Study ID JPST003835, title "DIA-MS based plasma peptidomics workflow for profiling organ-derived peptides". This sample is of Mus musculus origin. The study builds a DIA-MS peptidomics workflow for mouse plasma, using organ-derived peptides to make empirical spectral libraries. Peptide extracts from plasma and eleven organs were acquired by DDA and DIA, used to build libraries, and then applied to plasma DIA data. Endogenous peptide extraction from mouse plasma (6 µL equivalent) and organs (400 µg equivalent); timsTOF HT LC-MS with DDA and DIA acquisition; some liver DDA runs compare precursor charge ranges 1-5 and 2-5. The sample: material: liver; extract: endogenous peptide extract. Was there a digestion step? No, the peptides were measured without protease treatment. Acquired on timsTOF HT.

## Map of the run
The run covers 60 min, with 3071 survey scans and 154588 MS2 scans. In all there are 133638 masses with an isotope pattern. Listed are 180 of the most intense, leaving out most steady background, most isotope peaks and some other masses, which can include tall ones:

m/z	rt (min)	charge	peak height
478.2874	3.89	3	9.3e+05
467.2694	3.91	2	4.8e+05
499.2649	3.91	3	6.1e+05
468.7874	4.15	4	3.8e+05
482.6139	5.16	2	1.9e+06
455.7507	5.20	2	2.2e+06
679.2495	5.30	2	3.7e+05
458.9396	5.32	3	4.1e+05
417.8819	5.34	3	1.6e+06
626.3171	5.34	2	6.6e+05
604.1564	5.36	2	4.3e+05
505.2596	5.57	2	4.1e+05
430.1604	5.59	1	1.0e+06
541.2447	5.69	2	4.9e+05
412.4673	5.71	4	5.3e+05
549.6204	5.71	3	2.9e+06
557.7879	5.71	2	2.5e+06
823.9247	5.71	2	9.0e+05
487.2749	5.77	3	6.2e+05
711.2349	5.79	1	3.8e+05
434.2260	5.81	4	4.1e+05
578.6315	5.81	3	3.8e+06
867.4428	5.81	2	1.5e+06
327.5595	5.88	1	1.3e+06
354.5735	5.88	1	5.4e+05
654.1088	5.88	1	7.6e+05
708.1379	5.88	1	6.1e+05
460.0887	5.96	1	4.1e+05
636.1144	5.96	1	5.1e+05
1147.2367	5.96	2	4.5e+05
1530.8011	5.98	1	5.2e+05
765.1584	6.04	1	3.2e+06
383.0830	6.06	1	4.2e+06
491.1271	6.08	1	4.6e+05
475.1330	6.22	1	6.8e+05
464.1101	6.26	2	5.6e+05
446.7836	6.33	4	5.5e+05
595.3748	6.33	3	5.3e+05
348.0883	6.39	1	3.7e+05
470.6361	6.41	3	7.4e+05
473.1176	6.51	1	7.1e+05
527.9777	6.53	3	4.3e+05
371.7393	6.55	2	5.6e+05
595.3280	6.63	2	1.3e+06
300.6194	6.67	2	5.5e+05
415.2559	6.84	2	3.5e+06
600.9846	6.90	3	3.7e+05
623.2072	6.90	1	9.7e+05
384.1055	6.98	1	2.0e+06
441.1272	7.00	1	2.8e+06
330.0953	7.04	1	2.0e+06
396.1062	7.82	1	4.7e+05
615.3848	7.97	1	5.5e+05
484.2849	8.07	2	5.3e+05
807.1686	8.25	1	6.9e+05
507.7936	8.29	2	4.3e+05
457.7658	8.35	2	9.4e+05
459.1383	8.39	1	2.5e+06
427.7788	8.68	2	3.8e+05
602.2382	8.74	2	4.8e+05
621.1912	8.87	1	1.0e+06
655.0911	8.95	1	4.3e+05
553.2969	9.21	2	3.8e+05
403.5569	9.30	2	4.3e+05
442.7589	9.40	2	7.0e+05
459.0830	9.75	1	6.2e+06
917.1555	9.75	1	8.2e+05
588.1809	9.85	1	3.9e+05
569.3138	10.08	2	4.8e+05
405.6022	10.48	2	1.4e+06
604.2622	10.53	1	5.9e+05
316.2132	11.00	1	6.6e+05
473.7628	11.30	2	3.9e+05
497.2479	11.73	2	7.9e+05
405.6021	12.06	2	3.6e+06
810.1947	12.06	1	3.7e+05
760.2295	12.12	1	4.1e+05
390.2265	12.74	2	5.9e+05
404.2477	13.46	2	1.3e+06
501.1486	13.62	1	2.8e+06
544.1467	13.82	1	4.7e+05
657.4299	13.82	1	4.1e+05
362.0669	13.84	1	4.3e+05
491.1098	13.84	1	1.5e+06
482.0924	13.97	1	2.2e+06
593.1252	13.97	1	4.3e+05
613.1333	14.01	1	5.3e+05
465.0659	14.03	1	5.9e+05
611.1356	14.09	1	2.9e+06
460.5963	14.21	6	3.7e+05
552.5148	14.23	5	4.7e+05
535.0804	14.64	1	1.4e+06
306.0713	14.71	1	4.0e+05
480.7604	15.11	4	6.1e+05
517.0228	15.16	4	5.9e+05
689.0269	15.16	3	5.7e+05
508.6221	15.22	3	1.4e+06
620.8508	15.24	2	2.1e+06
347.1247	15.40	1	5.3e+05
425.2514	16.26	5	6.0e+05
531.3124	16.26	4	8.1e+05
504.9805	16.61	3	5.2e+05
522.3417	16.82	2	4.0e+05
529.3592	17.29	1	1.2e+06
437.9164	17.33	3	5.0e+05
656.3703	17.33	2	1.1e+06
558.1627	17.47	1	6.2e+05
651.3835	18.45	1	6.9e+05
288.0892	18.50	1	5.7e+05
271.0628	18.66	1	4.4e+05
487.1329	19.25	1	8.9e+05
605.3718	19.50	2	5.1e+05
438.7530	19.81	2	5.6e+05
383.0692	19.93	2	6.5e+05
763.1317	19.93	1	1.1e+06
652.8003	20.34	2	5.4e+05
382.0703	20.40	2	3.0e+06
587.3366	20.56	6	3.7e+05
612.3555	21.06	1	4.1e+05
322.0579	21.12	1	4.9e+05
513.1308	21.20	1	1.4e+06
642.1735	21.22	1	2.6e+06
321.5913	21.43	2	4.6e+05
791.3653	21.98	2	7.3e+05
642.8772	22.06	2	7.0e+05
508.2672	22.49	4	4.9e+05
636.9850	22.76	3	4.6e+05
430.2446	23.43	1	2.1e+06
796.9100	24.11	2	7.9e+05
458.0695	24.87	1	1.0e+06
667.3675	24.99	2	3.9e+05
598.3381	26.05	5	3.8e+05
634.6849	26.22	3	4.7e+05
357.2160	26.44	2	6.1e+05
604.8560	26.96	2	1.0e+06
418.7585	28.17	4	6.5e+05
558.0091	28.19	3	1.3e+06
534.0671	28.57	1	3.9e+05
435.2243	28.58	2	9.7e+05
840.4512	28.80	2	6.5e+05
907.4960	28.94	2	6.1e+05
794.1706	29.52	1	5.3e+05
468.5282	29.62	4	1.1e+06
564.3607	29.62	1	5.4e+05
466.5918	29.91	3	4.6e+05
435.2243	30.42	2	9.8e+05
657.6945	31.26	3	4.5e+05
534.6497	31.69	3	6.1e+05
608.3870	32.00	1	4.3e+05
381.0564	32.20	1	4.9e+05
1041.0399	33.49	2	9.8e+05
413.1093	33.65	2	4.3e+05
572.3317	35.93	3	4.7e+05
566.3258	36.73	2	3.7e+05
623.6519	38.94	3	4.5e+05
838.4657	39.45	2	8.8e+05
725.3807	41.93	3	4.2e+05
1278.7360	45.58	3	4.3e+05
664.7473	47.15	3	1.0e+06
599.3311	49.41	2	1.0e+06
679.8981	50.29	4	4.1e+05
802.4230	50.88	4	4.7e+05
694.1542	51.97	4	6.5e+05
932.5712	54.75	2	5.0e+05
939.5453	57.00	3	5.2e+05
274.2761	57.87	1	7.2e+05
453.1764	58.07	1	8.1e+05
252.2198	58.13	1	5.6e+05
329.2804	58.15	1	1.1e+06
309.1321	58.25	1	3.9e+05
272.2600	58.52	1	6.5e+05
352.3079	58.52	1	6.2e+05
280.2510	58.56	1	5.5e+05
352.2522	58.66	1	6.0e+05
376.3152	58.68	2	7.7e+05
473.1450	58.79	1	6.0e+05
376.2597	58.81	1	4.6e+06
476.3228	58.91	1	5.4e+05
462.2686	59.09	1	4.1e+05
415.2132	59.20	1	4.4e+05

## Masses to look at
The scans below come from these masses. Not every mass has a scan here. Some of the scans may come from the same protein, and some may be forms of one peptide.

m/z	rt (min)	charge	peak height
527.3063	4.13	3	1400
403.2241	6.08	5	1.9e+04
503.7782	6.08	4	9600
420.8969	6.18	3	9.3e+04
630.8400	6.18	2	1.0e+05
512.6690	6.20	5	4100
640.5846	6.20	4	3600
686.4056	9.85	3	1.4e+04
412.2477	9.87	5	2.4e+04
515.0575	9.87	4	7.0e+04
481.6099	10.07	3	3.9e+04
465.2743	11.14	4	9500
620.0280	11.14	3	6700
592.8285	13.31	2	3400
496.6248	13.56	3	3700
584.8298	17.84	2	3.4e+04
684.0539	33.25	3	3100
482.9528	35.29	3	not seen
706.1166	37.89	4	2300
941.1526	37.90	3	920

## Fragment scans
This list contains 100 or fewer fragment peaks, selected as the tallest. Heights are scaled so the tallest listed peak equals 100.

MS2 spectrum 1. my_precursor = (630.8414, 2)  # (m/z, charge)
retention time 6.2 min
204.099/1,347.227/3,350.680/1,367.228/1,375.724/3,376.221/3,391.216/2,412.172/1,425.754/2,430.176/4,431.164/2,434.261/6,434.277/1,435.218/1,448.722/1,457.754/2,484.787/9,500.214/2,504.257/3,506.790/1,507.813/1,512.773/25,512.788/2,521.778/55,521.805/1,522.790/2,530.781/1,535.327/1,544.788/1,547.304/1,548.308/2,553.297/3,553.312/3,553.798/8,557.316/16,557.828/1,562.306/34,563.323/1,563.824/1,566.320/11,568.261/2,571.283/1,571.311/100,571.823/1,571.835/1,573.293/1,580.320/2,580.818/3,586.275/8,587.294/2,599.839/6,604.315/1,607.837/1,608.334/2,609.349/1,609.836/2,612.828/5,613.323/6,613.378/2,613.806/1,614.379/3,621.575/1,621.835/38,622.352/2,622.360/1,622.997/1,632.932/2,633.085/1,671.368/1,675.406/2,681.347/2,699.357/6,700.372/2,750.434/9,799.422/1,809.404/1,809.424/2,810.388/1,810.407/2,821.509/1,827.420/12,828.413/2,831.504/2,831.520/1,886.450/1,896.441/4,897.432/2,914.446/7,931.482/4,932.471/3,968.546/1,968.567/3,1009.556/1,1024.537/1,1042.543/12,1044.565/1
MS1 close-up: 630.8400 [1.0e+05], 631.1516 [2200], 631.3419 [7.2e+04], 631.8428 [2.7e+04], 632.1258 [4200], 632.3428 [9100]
Labelled peaks: 347.227 -> y3; 430.176 -> b3; 434.261 -> y4; 448.722 -> b7-H2O++; 484.787 -> y8++; 512.773 -> b8-H2O++; 521.778 -> b8++; 557.316 -> y9-H2O++; 562.306 -> b9-H2O++; 566.320 -> y9++; 568.261 -> b4-H2O; 571.311 -> b9++; 586.275 -> b4; 621.835 -> p-H2O++; 671.368 -> a5; 675.406 -> y6; 681.347 -> b5-H2O; 699.357 -> b5; 799.422 -> a6; 809.404 -> b6-H2O; 810.388 -> b6-NH3; 827.420 -> b6; 831.504 -> y7; 896.441 -> b7-H2O; 897.432 -> b7-NH3; 914.446 -> b7; 968.567 -> y8; 1024.537 -> b8-H2O; 1042.543 -> b8
Ranking:
1. EYHRLQSKVT (0.99)

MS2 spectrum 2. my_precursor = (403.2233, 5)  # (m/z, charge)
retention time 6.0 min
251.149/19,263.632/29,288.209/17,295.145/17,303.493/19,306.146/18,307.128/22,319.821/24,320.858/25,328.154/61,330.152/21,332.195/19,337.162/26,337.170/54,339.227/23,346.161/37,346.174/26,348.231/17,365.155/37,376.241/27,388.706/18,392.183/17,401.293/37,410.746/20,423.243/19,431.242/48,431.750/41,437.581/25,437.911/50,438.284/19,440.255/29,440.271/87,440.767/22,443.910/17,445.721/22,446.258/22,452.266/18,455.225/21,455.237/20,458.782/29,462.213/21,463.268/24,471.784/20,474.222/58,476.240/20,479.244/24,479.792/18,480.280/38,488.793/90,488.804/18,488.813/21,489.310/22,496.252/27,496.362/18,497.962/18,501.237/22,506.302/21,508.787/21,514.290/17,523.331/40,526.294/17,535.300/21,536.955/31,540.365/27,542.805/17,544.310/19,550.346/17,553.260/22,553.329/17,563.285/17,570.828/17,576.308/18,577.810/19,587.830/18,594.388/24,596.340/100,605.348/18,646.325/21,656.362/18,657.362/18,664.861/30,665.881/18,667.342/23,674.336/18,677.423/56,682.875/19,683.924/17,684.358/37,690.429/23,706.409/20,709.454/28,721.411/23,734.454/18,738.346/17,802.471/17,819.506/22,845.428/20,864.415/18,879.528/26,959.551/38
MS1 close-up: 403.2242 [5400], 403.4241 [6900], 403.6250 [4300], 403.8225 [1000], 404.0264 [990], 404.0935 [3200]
Labelled peaks: 303.493 -> b8+++; 328.154 -> b3-H2O; 337.162 -> internal AHQ; 346.161 -> b3; 346.174 -> b9+++; 376.241 -> y6++; 401.293 -> y3; 431.750 -> y7-NH3++; 440.271 -> y7++; 445.721 -> b8-H2O++; 474.222 -> b4; 480.280 -> y8-NH3++; 488.793 -> y8++; 540.365 -> y4-NH3; 544.310 -> y9-NH3++; 553.260 -> b5-H2O; 587.830 -> y10-NH3++; 596.340 -> y10++; 656.362 -> y11-NH3++; 664.861 -> y11++; 667.342 -> b6-NH3; 677.423 -> y5-NH3; 684.358 -> b6; 721.411 -> y12++; 734.454 -> y6-NH3; 879.528 -> y7; 959.551 -> y8-NH3
Ranking:
1. HAHQPLHSQPQGHRLLR (0.99)

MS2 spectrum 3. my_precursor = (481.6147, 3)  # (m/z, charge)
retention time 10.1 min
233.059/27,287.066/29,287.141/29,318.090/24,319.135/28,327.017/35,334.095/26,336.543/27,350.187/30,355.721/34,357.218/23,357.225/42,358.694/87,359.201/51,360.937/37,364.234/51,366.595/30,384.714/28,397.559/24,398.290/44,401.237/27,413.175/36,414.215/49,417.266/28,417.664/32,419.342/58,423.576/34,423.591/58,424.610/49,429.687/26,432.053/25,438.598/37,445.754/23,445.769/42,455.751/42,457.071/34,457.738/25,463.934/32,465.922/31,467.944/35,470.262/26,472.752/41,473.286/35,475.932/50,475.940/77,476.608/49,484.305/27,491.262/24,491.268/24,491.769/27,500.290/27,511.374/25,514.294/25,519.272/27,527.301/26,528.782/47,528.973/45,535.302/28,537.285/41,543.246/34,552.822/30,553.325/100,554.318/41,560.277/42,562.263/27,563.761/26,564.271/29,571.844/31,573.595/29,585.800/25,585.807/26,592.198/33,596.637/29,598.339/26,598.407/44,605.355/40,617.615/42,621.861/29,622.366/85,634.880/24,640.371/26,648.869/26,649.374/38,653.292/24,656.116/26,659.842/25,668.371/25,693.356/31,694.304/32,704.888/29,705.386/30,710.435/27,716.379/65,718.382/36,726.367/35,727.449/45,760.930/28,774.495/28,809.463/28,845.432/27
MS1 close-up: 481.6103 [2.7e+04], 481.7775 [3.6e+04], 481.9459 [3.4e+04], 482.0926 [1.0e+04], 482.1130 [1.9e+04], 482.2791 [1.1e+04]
Labelled peaks: 350.187 -> y5-NH3++; 357.225 -> b3; 358.694 -> y5++; 364.234 -> b6++; 398.290 -> internal RLK; 414.215 -> y6-H2O++; 445.754 -> b7++; 475.940 -> p-NH3+++; 511.374 -> internal LRLK; 514.294 -> b8++; 535.302 -> y8-NH3++; 553.325 -> y4; 598.407 -> b5; 621.861 -> y9++; 640.371 -> b10-NH3++; 648.869 -> b10++; 649.374 -> b10++ M+1; 716.379 -> y5; 727.449 -> b6; 845.432 -> y6
Ranking:
1. SLRLKEYHRLQ (0.99)

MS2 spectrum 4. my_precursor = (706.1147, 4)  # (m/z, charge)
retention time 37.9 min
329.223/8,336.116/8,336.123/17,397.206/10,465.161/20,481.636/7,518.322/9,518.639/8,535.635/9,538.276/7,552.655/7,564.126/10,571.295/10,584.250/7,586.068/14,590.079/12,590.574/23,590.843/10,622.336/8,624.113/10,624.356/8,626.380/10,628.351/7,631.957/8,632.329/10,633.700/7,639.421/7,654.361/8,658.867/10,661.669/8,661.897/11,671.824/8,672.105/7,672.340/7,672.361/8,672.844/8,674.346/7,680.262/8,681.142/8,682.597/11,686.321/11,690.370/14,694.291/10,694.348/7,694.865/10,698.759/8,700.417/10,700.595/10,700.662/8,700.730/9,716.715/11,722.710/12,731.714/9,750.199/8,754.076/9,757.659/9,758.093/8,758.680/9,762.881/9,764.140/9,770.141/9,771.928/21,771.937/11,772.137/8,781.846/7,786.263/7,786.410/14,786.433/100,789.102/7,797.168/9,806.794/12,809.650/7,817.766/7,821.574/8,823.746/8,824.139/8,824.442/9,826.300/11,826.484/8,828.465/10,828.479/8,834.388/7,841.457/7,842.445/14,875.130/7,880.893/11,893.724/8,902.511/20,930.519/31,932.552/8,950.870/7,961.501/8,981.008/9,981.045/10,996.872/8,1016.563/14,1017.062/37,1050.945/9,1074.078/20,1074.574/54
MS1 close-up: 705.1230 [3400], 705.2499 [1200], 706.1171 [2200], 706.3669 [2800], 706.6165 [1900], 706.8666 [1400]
Labelled peaks: 336.116 -> b3; 397.206 -> internal PIDA; 465.161 -> b4; 552.655 -> y13+++; 622.336 -> y21++++; 654.361 -> y16+++; 754.076 -> y19+++; 771.928 -> y12++; 786.433 -> y20+++; 828.465 -> y13++; 930.519 -> y15++; 981.045 -> y16++; 1016.563 -> y17++; 1074.078 -> y18++
Ranking:
1. GDYEPIDATGFININSLRLKEYHR (0.90)

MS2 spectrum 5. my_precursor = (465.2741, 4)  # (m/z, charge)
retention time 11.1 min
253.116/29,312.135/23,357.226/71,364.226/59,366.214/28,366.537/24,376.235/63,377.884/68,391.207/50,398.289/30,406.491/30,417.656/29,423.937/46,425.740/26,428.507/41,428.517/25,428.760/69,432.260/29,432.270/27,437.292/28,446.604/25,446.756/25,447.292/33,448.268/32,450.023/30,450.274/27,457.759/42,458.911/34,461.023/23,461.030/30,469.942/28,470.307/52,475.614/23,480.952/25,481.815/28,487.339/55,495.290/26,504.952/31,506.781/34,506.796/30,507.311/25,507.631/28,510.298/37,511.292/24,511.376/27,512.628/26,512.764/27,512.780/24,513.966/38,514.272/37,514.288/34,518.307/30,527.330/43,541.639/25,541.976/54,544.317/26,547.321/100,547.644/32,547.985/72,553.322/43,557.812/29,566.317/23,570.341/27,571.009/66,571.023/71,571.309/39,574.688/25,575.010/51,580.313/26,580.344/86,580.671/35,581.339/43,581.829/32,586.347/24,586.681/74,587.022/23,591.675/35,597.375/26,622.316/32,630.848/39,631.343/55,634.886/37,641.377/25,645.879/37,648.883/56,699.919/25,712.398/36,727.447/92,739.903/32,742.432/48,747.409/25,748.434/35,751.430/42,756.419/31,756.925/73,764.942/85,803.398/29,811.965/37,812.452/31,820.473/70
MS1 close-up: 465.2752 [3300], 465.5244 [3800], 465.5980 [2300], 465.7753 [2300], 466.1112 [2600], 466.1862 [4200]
Compared with scan 3, this peptide measures about 415.25 Da heavier. Shared peaks include that scan's b3, b6, b6++, b8++ and b10++. Moved by the same mass, divided by the ion's charge: scan 3's y5++ to 566.317 (y9++ here).
Labelled peaks: 357.226 -> b3; 364.226 -> b6++; 377.884 -> y9+++; 398.289 -> internal RLK; 461.023 -> p-NH3++++; 470.307 -> b4; 475.614 -> b11+++; 511.376 -> internal LRLK; 514.288 -> b8++; 527.330 -> internal RLKE; 544.317 -> y5-H2O; 547.321 -> b13+++; 553.322 -> y13+++; 557.812 -> y9-NH3++; 566.317 -> y9++; 580.344 -> b14+++; 622.316 -> y10-NH3++; 630.848 -> y10++; 648.883 -> b10++; 727.447 -> b6; 742.432 -> y12-H2O++; 747.409 -> b12-H2O++; 751.430 -> y12++; 756.419 -> b12++; 811.965 -> b13-NH3++; 820.473 -> b13++
Ranking:
1. SLRLKEYHRLQSKVT (0.99)

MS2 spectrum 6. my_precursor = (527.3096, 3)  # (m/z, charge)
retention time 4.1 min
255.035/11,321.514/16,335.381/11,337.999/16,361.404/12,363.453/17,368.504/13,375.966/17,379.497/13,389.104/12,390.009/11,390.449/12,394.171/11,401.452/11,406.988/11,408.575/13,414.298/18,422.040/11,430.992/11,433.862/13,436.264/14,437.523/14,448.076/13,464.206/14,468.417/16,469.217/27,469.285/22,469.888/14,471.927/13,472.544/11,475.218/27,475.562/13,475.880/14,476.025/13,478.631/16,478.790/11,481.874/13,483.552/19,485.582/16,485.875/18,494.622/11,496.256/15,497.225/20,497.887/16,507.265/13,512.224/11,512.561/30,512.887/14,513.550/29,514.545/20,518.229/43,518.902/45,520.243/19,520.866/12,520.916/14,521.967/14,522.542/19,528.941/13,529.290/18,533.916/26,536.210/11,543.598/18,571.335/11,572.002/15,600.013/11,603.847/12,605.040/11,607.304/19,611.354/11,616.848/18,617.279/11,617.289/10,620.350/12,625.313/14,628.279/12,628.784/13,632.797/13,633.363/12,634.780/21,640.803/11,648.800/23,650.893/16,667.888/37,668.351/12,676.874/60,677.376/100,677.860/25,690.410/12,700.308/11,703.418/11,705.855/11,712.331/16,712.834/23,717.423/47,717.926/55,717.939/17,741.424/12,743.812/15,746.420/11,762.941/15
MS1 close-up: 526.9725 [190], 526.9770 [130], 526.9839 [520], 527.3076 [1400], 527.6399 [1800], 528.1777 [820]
Labelled peaks: 478.790 -> b8++; 611.354 -> b10++; 633.363 -> y10++; 667.888 -> b11++; 668.351 -> y11-NH3++; 676.874 -> y11++; 717.423 -> b12++; 717.926 -> b12++ M+1
Ranking:
1. VKSTRQKQQHLVQ (0.90)

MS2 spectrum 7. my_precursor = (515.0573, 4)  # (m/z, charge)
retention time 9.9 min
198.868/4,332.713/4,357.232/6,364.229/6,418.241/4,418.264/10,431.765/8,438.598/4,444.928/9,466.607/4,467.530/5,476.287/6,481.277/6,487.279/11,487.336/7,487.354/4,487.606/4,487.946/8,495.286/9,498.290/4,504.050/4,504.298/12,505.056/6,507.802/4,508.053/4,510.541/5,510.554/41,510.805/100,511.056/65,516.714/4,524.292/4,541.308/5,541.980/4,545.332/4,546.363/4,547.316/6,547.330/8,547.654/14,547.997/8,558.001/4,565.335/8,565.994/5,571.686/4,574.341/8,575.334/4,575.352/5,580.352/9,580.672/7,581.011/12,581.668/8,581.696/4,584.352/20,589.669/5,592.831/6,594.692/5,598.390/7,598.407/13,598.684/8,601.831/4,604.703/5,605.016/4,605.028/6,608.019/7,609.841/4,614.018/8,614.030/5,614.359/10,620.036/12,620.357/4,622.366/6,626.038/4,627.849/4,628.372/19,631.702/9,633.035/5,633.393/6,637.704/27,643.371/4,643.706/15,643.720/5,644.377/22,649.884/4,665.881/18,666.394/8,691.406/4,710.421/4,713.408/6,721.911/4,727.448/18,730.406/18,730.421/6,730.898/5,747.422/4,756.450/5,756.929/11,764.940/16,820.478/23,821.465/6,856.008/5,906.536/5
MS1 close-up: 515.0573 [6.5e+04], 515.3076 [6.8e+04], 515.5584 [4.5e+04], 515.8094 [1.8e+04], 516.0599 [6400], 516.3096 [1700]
Against scan 5, this peptide measures about 199.13 Da heavier. Shared peaks include scan 5's b6, b6++, b13++, b13+++ and b14+++. Moved by the same mass, divided by the ion's charge: scan 5's y9++ to 665.881 (y11++ here), y10++ to 730.406 (y12++ here).
Labelled peaks: 364.229 -> b6++; 418.264 -> y4; 487.279 -> y12+++; 510.554 -> p-H2O++++; 510.805 -> p-NH3++++; 511.056 -> p-NH3++++ M+1; 546.363 -> y5; 547.316 -> b13+++; 575.352 -> y10-H2O++; 580.352 -> b14+++; 584.352 -> y10++; 598.407 -> b5; 614.018 -> b15+++; 633.393 -> y6; 637.704 -> b16+++; 665.881 -> y11++; 710.421 -> b6-NH3; 727.448 -> b6; 730.406 -> y12++; 747.422 -> b12-H2O++; 820.478 -> b13++
Ranking:
1. SLRLKEYHRLQSKVTAK (0.99)

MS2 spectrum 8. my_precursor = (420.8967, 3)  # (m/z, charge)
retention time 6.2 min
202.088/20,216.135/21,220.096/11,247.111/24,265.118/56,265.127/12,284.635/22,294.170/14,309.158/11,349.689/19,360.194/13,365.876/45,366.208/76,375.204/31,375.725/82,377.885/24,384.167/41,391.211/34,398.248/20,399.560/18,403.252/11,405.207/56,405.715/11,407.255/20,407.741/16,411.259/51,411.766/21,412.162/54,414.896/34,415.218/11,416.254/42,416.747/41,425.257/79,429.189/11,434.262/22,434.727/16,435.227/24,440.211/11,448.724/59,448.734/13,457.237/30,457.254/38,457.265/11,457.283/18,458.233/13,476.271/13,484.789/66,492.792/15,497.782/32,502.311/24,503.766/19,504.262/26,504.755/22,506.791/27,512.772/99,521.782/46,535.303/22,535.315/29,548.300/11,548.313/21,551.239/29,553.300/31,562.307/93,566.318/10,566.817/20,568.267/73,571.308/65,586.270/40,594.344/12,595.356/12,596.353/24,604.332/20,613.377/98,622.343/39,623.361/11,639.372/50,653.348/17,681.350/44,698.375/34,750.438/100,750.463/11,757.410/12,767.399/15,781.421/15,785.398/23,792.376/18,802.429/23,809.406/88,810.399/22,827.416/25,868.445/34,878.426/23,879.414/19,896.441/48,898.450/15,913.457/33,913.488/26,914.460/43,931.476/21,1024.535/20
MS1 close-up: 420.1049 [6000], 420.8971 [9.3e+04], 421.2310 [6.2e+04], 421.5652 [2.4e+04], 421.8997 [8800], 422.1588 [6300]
The same neutral mass as scan 1, in a different charge state and at about the same time. Recurring here: that scan's b4, b6, b7, b8++, b9++, y4, y8++ and y9++.
Labelled peaks: 265.118 -> a2; 284.635 -> b4-H2O++; 398.248 -> internal RLQ; 405.207 -> b6-H2O++; 407.255 -> y7-H2O++; 407.741 -> y7-NH3++; 412.162 -> b3-H2O; 414.896 -> p-H2O+++; 415.218 -> p-NH3+++; 416.254 -> y7++; 434.262 -> y4; 448.724 -> b7-H2O++; 476.271 -> y8-NH3++; 484.789 -> y8++; 512.772 -> b8-H2O++; 521.782 -> b8++; 535.315 -> internal HRLQ; 562.307 -> b9-H2O++; 566.318 -> y9++; 568.267 -> b4-H2O; 571.308 -> b9++; 586.270 -> b4; 681.350 -> b5-H2O; 809.406 -> b6-H2O; 810.399 -> b6-NH3; 827.416 -> b6; 896.441 -> b7-H2O; 914.460 -> b7; 1024.535 -> b8-H2O
Ranking:
1. EYHRLQSKVT (0.99)

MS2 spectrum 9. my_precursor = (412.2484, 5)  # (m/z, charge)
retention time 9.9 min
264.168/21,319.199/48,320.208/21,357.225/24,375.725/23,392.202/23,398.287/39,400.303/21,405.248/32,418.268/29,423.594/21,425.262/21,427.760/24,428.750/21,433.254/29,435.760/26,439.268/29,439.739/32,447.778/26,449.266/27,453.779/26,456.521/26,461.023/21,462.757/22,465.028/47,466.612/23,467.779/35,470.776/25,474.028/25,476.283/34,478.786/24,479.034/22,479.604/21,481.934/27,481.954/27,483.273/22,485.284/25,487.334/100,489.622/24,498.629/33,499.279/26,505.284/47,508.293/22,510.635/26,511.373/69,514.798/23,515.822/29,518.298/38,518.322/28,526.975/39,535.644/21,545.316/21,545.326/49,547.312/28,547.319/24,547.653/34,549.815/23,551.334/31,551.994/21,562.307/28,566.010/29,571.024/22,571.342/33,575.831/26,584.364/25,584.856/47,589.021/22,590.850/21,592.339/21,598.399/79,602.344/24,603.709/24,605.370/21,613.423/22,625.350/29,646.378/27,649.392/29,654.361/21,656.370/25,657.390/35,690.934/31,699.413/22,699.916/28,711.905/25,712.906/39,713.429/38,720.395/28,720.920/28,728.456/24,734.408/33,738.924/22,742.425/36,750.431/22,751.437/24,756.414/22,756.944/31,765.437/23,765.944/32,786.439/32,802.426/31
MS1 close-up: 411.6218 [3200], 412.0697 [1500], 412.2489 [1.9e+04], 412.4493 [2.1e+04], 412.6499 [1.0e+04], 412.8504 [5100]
The same neutral mass as scan 7, in a different charge state and at about the same time. The peaks in common include scan 7's b5, b13+++ and y4.
Labelled peaks: 319.199 -> y3; 357.225 -> b3; 418.268 -> y4; 505.284 -> b8-H2O++; 515.822 -> y9++; 547.319 -> b13+++; 547.653 -> b13+++ M+1; 575.831 -> y10-NH3++; 592.339 -> b9++; 598.399 -> b5; 657.390 -> y16+++; 712.906 -> b11++; 756.414 -> b12++
Ranking:
1. SLRLKEYHRLQSKVTAK (0.90)

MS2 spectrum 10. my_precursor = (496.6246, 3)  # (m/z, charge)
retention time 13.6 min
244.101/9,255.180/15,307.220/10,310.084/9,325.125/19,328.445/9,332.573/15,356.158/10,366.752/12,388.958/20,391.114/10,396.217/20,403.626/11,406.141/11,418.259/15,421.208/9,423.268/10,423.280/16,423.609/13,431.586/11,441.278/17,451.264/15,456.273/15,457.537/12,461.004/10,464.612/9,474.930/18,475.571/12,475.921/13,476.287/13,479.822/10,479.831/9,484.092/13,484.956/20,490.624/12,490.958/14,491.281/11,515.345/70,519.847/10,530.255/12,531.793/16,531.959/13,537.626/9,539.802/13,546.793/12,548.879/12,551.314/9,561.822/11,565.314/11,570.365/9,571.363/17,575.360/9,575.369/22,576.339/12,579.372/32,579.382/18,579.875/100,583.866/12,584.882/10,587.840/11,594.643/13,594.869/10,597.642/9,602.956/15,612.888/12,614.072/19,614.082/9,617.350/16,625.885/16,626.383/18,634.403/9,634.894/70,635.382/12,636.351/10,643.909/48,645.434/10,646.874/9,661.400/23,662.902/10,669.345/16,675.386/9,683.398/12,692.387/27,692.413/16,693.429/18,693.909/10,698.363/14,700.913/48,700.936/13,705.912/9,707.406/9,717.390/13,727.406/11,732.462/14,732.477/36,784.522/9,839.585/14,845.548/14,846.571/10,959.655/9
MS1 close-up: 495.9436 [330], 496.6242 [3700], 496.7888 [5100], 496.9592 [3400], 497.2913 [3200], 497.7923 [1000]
Labelled peaks: 423.280 -> y7++; 479.822 -> y8++; 490.624 -> p-H2O+++; 490.958 -> p-H2O+++ M+1; 515.345 -> y9++; 570.365 -> y10-H2O++; 579.372 -> y10++; 634.403 -> y11-H2O++; 634.894 -> y11-NH3++; 645.434 -> y5; 692.413 -> y12-NH3++; 700.913 -> y12++; 732.477 -> y6; 845.548 -> y7
Ranking:
1. SDQQALLSKRLKT (0.99)

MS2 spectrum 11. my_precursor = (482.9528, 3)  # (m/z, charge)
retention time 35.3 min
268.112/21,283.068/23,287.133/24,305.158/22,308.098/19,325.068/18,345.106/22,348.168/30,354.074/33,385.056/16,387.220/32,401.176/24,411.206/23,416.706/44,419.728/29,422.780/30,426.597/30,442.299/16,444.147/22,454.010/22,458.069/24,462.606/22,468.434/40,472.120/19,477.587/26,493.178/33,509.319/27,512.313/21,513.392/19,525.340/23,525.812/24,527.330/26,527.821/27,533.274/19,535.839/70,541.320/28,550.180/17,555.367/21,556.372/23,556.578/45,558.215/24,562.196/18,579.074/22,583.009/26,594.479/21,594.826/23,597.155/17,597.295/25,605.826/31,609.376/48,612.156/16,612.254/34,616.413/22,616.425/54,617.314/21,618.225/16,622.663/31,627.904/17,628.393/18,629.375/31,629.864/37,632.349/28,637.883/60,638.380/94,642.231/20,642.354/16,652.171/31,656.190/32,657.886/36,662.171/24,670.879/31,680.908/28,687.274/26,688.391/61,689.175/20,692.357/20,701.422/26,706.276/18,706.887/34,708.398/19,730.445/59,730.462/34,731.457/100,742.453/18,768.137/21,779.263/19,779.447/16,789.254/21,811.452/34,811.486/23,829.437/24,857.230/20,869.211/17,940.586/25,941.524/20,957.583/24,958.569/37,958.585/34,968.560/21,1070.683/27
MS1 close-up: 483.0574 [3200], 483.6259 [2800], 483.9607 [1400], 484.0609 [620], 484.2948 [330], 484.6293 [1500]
Labelled peaks: 527.330 -> y9-NH3++; 535.839 -> y9++; 609.376 -> y10++; 616.413 -> y5; 629.375 -> y11-NH3++; 637.883 -> y11++; 638.380 -> y11++ M+1; 642.354 -> b12-NH3++; 730.462 -> y6; 957.583 -> y8; 1070.683 -> y9
Ranking:
1. ATGFININSLRLK (0.90)

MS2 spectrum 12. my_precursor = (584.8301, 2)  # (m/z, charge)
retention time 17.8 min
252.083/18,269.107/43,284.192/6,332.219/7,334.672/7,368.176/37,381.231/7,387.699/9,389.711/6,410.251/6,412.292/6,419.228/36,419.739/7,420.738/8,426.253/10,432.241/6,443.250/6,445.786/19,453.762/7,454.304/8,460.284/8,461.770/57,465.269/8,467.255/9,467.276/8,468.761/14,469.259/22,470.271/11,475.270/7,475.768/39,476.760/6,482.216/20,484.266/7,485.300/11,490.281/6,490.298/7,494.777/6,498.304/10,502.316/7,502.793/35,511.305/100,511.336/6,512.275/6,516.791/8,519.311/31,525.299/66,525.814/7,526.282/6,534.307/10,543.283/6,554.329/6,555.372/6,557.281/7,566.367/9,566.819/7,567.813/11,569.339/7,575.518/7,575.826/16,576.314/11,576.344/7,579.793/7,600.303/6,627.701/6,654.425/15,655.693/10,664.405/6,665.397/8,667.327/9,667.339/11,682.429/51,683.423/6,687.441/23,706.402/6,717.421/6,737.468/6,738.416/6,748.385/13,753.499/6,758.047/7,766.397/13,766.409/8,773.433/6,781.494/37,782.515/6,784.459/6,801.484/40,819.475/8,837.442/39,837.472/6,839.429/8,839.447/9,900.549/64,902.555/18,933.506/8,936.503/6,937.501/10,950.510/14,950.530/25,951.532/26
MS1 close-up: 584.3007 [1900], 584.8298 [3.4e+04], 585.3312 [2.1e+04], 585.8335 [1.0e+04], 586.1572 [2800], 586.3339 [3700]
Labelled peaks: 269.107 -> b2; 332.219 -> y3; 368.176 -> b3; 412.292 -> internal KVAL; 419.228 -> b8++; 467.255 -> b9-NH3++; 475.768 -> b9++; 482.216 -> b4; 502.316 -> y5; 516.791 -> b10-NH3++; 519.311 -> y10++; 525.299 -> b10++; 575.826 -> p-H2O++; 576.314 -> p-NH3++; 667.339 -> b6; 687.441 -> y7; 748.385 -> b7-H2O; 766.409 -> b7; 784.459 -> y8-NH3; 801.484 -> y8; 837.442 -> b8; 900.549 -> y9; 933.506 -> b9-NH3; 950.530 -> b9; 951.532 -> b9 M+1
Ranking:
1. MHVNGKVALVT (0.99)

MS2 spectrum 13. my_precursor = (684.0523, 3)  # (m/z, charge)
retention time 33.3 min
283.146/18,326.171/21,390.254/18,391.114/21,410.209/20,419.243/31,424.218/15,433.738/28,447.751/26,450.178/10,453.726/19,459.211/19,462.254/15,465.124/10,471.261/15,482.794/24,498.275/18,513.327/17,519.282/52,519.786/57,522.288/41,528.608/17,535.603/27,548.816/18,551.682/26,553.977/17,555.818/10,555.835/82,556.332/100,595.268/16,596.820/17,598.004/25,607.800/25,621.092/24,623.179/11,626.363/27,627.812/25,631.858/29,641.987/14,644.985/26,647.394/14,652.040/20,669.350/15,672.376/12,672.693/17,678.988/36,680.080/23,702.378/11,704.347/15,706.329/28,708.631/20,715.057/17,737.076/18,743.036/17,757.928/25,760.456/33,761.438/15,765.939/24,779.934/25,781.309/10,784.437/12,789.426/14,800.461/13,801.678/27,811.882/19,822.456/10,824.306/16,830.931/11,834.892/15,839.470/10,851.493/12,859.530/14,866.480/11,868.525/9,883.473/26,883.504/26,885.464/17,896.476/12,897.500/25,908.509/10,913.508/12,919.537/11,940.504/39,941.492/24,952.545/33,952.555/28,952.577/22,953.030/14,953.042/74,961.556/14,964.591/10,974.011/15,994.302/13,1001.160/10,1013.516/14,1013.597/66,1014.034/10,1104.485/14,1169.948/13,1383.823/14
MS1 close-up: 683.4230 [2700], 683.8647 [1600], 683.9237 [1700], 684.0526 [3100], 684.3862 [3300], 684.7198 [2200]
Labelled peaks: 326.171 -> b5-H2O++; 433.738 -> b7-NH3++; 519.282 -> b9++; 519.786 -> b9++ M+1; 522.288 -> b4; 555.835 -> y11++; 556.332 -> y11++ M+1; 626.363 -> y13-NH3++; 669.350 -> b5; 760.456 -> y7; 779.934 -> b15-H2O++; 830.931 -> b16-NH3++; 839.470 -> b16++; 859.530 -> y8; 883.473 -> b7; 940.504 -> b8; 952.545 -> b18++; 1013.597 -> y10
Ranking:
1. (ac)-SRHVFLTGPPGVGKTTLIQ (0.99)

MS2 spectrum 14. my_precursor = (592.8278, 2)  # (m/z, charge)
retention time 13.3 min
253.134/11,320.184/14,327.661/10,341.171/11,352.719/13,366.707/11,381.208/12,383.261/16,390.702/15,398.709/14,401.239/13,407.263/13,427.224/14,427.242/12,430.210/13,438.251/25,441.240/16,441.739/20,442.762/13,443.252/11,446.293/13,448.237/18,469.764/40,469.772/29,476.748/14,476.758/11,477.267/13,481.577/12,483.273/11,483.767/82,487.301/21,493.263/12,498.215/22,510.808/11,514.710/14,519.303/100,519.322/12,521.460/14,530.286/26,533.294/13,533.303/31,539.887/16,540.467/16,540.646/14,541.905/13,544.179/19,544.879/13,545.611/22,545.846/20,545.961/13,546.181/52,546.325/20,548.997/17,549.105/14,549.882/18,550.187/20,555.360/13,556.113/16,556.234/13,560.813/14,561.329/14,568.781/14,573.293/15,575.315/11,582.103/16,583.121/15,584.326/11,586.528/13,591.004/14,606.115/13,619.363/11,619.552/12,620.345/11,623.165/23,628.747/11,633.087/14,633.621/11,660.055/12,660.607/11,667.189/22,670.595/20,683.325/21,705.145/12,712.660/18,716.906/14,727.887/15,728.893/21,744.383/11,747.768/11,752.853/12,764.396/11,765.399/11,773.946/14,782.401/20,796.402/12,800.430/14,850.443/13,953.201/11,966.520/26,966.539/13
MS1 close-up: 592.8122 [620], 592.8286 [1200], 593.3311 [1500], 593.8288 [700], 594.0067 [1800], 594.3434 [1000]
Relative to scan 12, this peptide measures about 16.00 Da heavier. The peaks in common include scan 12's y10++. Shifted by that mass, divided by the ion's charge: that scan's b4 to 498.215, b6 to 683.325, b7 to 782.401, b8++ to 427.224, b9 to 966.520.
Labelled peaks: 401.239 -> y8++; 427.224 -> b8++; 483.767 -> b9++; 498.215 -> b4; 519.303 -> y10++; 533.294 -> b10++; 683.325 -> b6; 764.396 -> b7-H2O; 782.401 -> b7; 966.520 -> b9
Ranking:
1. M(ox)HVNGKVALVT (0.98)

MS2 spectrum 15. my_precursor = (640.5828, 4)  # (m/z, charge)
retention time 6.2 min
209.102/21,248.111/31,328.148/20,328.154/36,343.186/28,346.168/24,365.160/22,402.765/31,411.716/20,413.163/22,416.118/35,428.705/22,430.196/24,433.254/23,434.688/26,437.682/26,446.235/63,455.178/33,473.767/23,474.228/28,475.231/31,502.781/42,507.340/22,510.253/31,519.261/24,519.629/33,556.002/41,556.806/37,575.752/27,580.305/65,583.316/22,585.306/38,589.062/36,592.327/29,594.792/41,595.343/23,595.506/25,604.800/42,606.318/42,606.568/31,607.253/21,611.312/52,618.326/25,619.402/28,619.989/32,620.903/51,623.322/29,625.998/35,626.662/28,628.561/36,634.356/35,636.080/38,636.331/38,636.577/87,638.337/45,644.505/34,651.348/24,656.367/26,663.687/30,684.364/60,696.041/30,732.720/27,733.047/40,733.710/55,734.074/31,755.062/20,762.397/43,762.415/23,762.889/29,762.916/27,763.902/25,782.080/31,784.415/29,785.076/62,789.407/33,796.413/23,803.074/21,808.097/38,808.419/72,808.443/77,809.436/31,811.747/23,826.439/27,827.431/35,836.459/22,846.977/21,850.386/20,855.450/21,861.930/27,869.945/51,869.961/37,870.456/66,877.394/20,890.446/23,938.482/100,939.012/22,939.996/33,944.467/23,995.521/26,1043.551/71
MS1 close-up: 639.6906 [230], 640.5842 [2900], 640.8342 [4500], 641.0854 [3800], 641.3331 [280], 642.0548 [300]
Compared with scan 2, this peptide measures about 547.22 Da heavier. Shared peaks include scan 2's b3, b4 and b6. Moved by the same mass, divided by the ion's charge: that scan's y8++ to 762.397 (y14++ here), y10++ to 869.945 (y16++ here), y11++ to 938.482 (y17++ here).
Labelled peaks: 209.102 -> b2; 328.154 -> b3-H2O; 346.168 -> b3; 474.228 -> b4; 510.253 -> b9-NH3++; 580.305 -> y16+++; 606.318 -> y22++++; 606.568 -> y22++++ M+1; 625.998 -> y17+++; 636.080 -> p-H2O++++; 636.331 -> p-NH3++++; 636.577 -> p-NH3++++ M+1; 656.367 -> a6; 663.687 -> y18+++; 684.364 -> b6; 696.041 -> y19+++; 762.397 -> y14++; 784.415 -> y21+++; 808.097 -> y22+++; 826.439 -> y15++; 869.945 -> y16++; 890.446 -> b8-H2O; 938.482 -> y17++; 1043.551 -> y19++
Ranking:
1. HAHQPLHSQPQGHRLLRSTSNSA (0.90)

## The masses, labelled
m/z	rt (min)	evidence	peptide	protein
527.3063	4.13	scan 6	VKSTRQKQQHLVQ	Phlda1
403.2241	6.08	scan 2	HAHQPLHSQPQGHRLLR	Phlda1
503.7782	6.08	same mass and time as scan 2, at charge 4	HAHQPLHSQPQGHRLLR	Phlda1
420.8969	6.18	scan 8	EYHRLQSKVT	Ass1
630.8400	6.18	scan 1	EYHRLQSKVT	Ass1
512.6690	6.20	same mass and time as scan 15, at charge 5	HAHQPLHSQPQGHRLLRSTSNSA	Phlda1
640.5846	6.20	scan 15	HAHQPLHSQPQGHRLLRSTSNSA	Phlda1
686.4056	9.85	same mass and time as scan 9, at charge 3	SLRLKEYHRLQSKVTAK	Ass1
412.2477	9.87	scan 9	SLRLKEYHRLQSKVTAK	Ass1
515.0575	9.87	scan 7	SLRLKEYHRLQSKVTAK	Ass1
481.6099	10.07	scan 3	SLRLKEYHRLQ	Ass1
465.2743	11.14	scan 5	SLRLKEYHRLQSKVT	Ass1
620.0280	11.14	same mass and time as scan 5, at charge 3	SLRLKEYHRLQSKVT	Ass1
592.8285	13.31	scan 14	M(ox)HVNGKVALVT	Hpgd
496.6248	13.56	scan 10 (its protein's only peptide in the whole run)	SDQQALLSKRLKT	Etnppl (rests on one peptide)
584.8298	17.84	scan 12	MHVNGKVALVT	Hpgd
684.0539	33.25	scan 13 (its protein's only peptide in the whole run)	(ac)-SRHVFLTGPPGVGKTTLIQ	Ntpcr (rests on one peptide)
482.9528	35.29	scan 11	ATGFININSLRLK	Ass1
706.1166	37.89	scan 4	GDYEPIDATGFININSLRLKEYHR	Ass1
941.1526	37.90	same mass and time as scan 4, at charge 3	GDYEPIDATGFININSLRLKEYHR	Ass1

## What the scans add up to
- Scans 1, 3, 4, 5, 7, 8, 9 and 11: 6 peptides of Argininosuccinate synthase (Ass1, P16460). These scans cover residues 381-412 of its 412 residues.
- Scans 2, 6 and 15: 3 peptides of Pleckstrin homology-like domain family A member 1 (Phlda1, Q62392). These scans cover residues 286-298 and 383-405 of its 405 residues.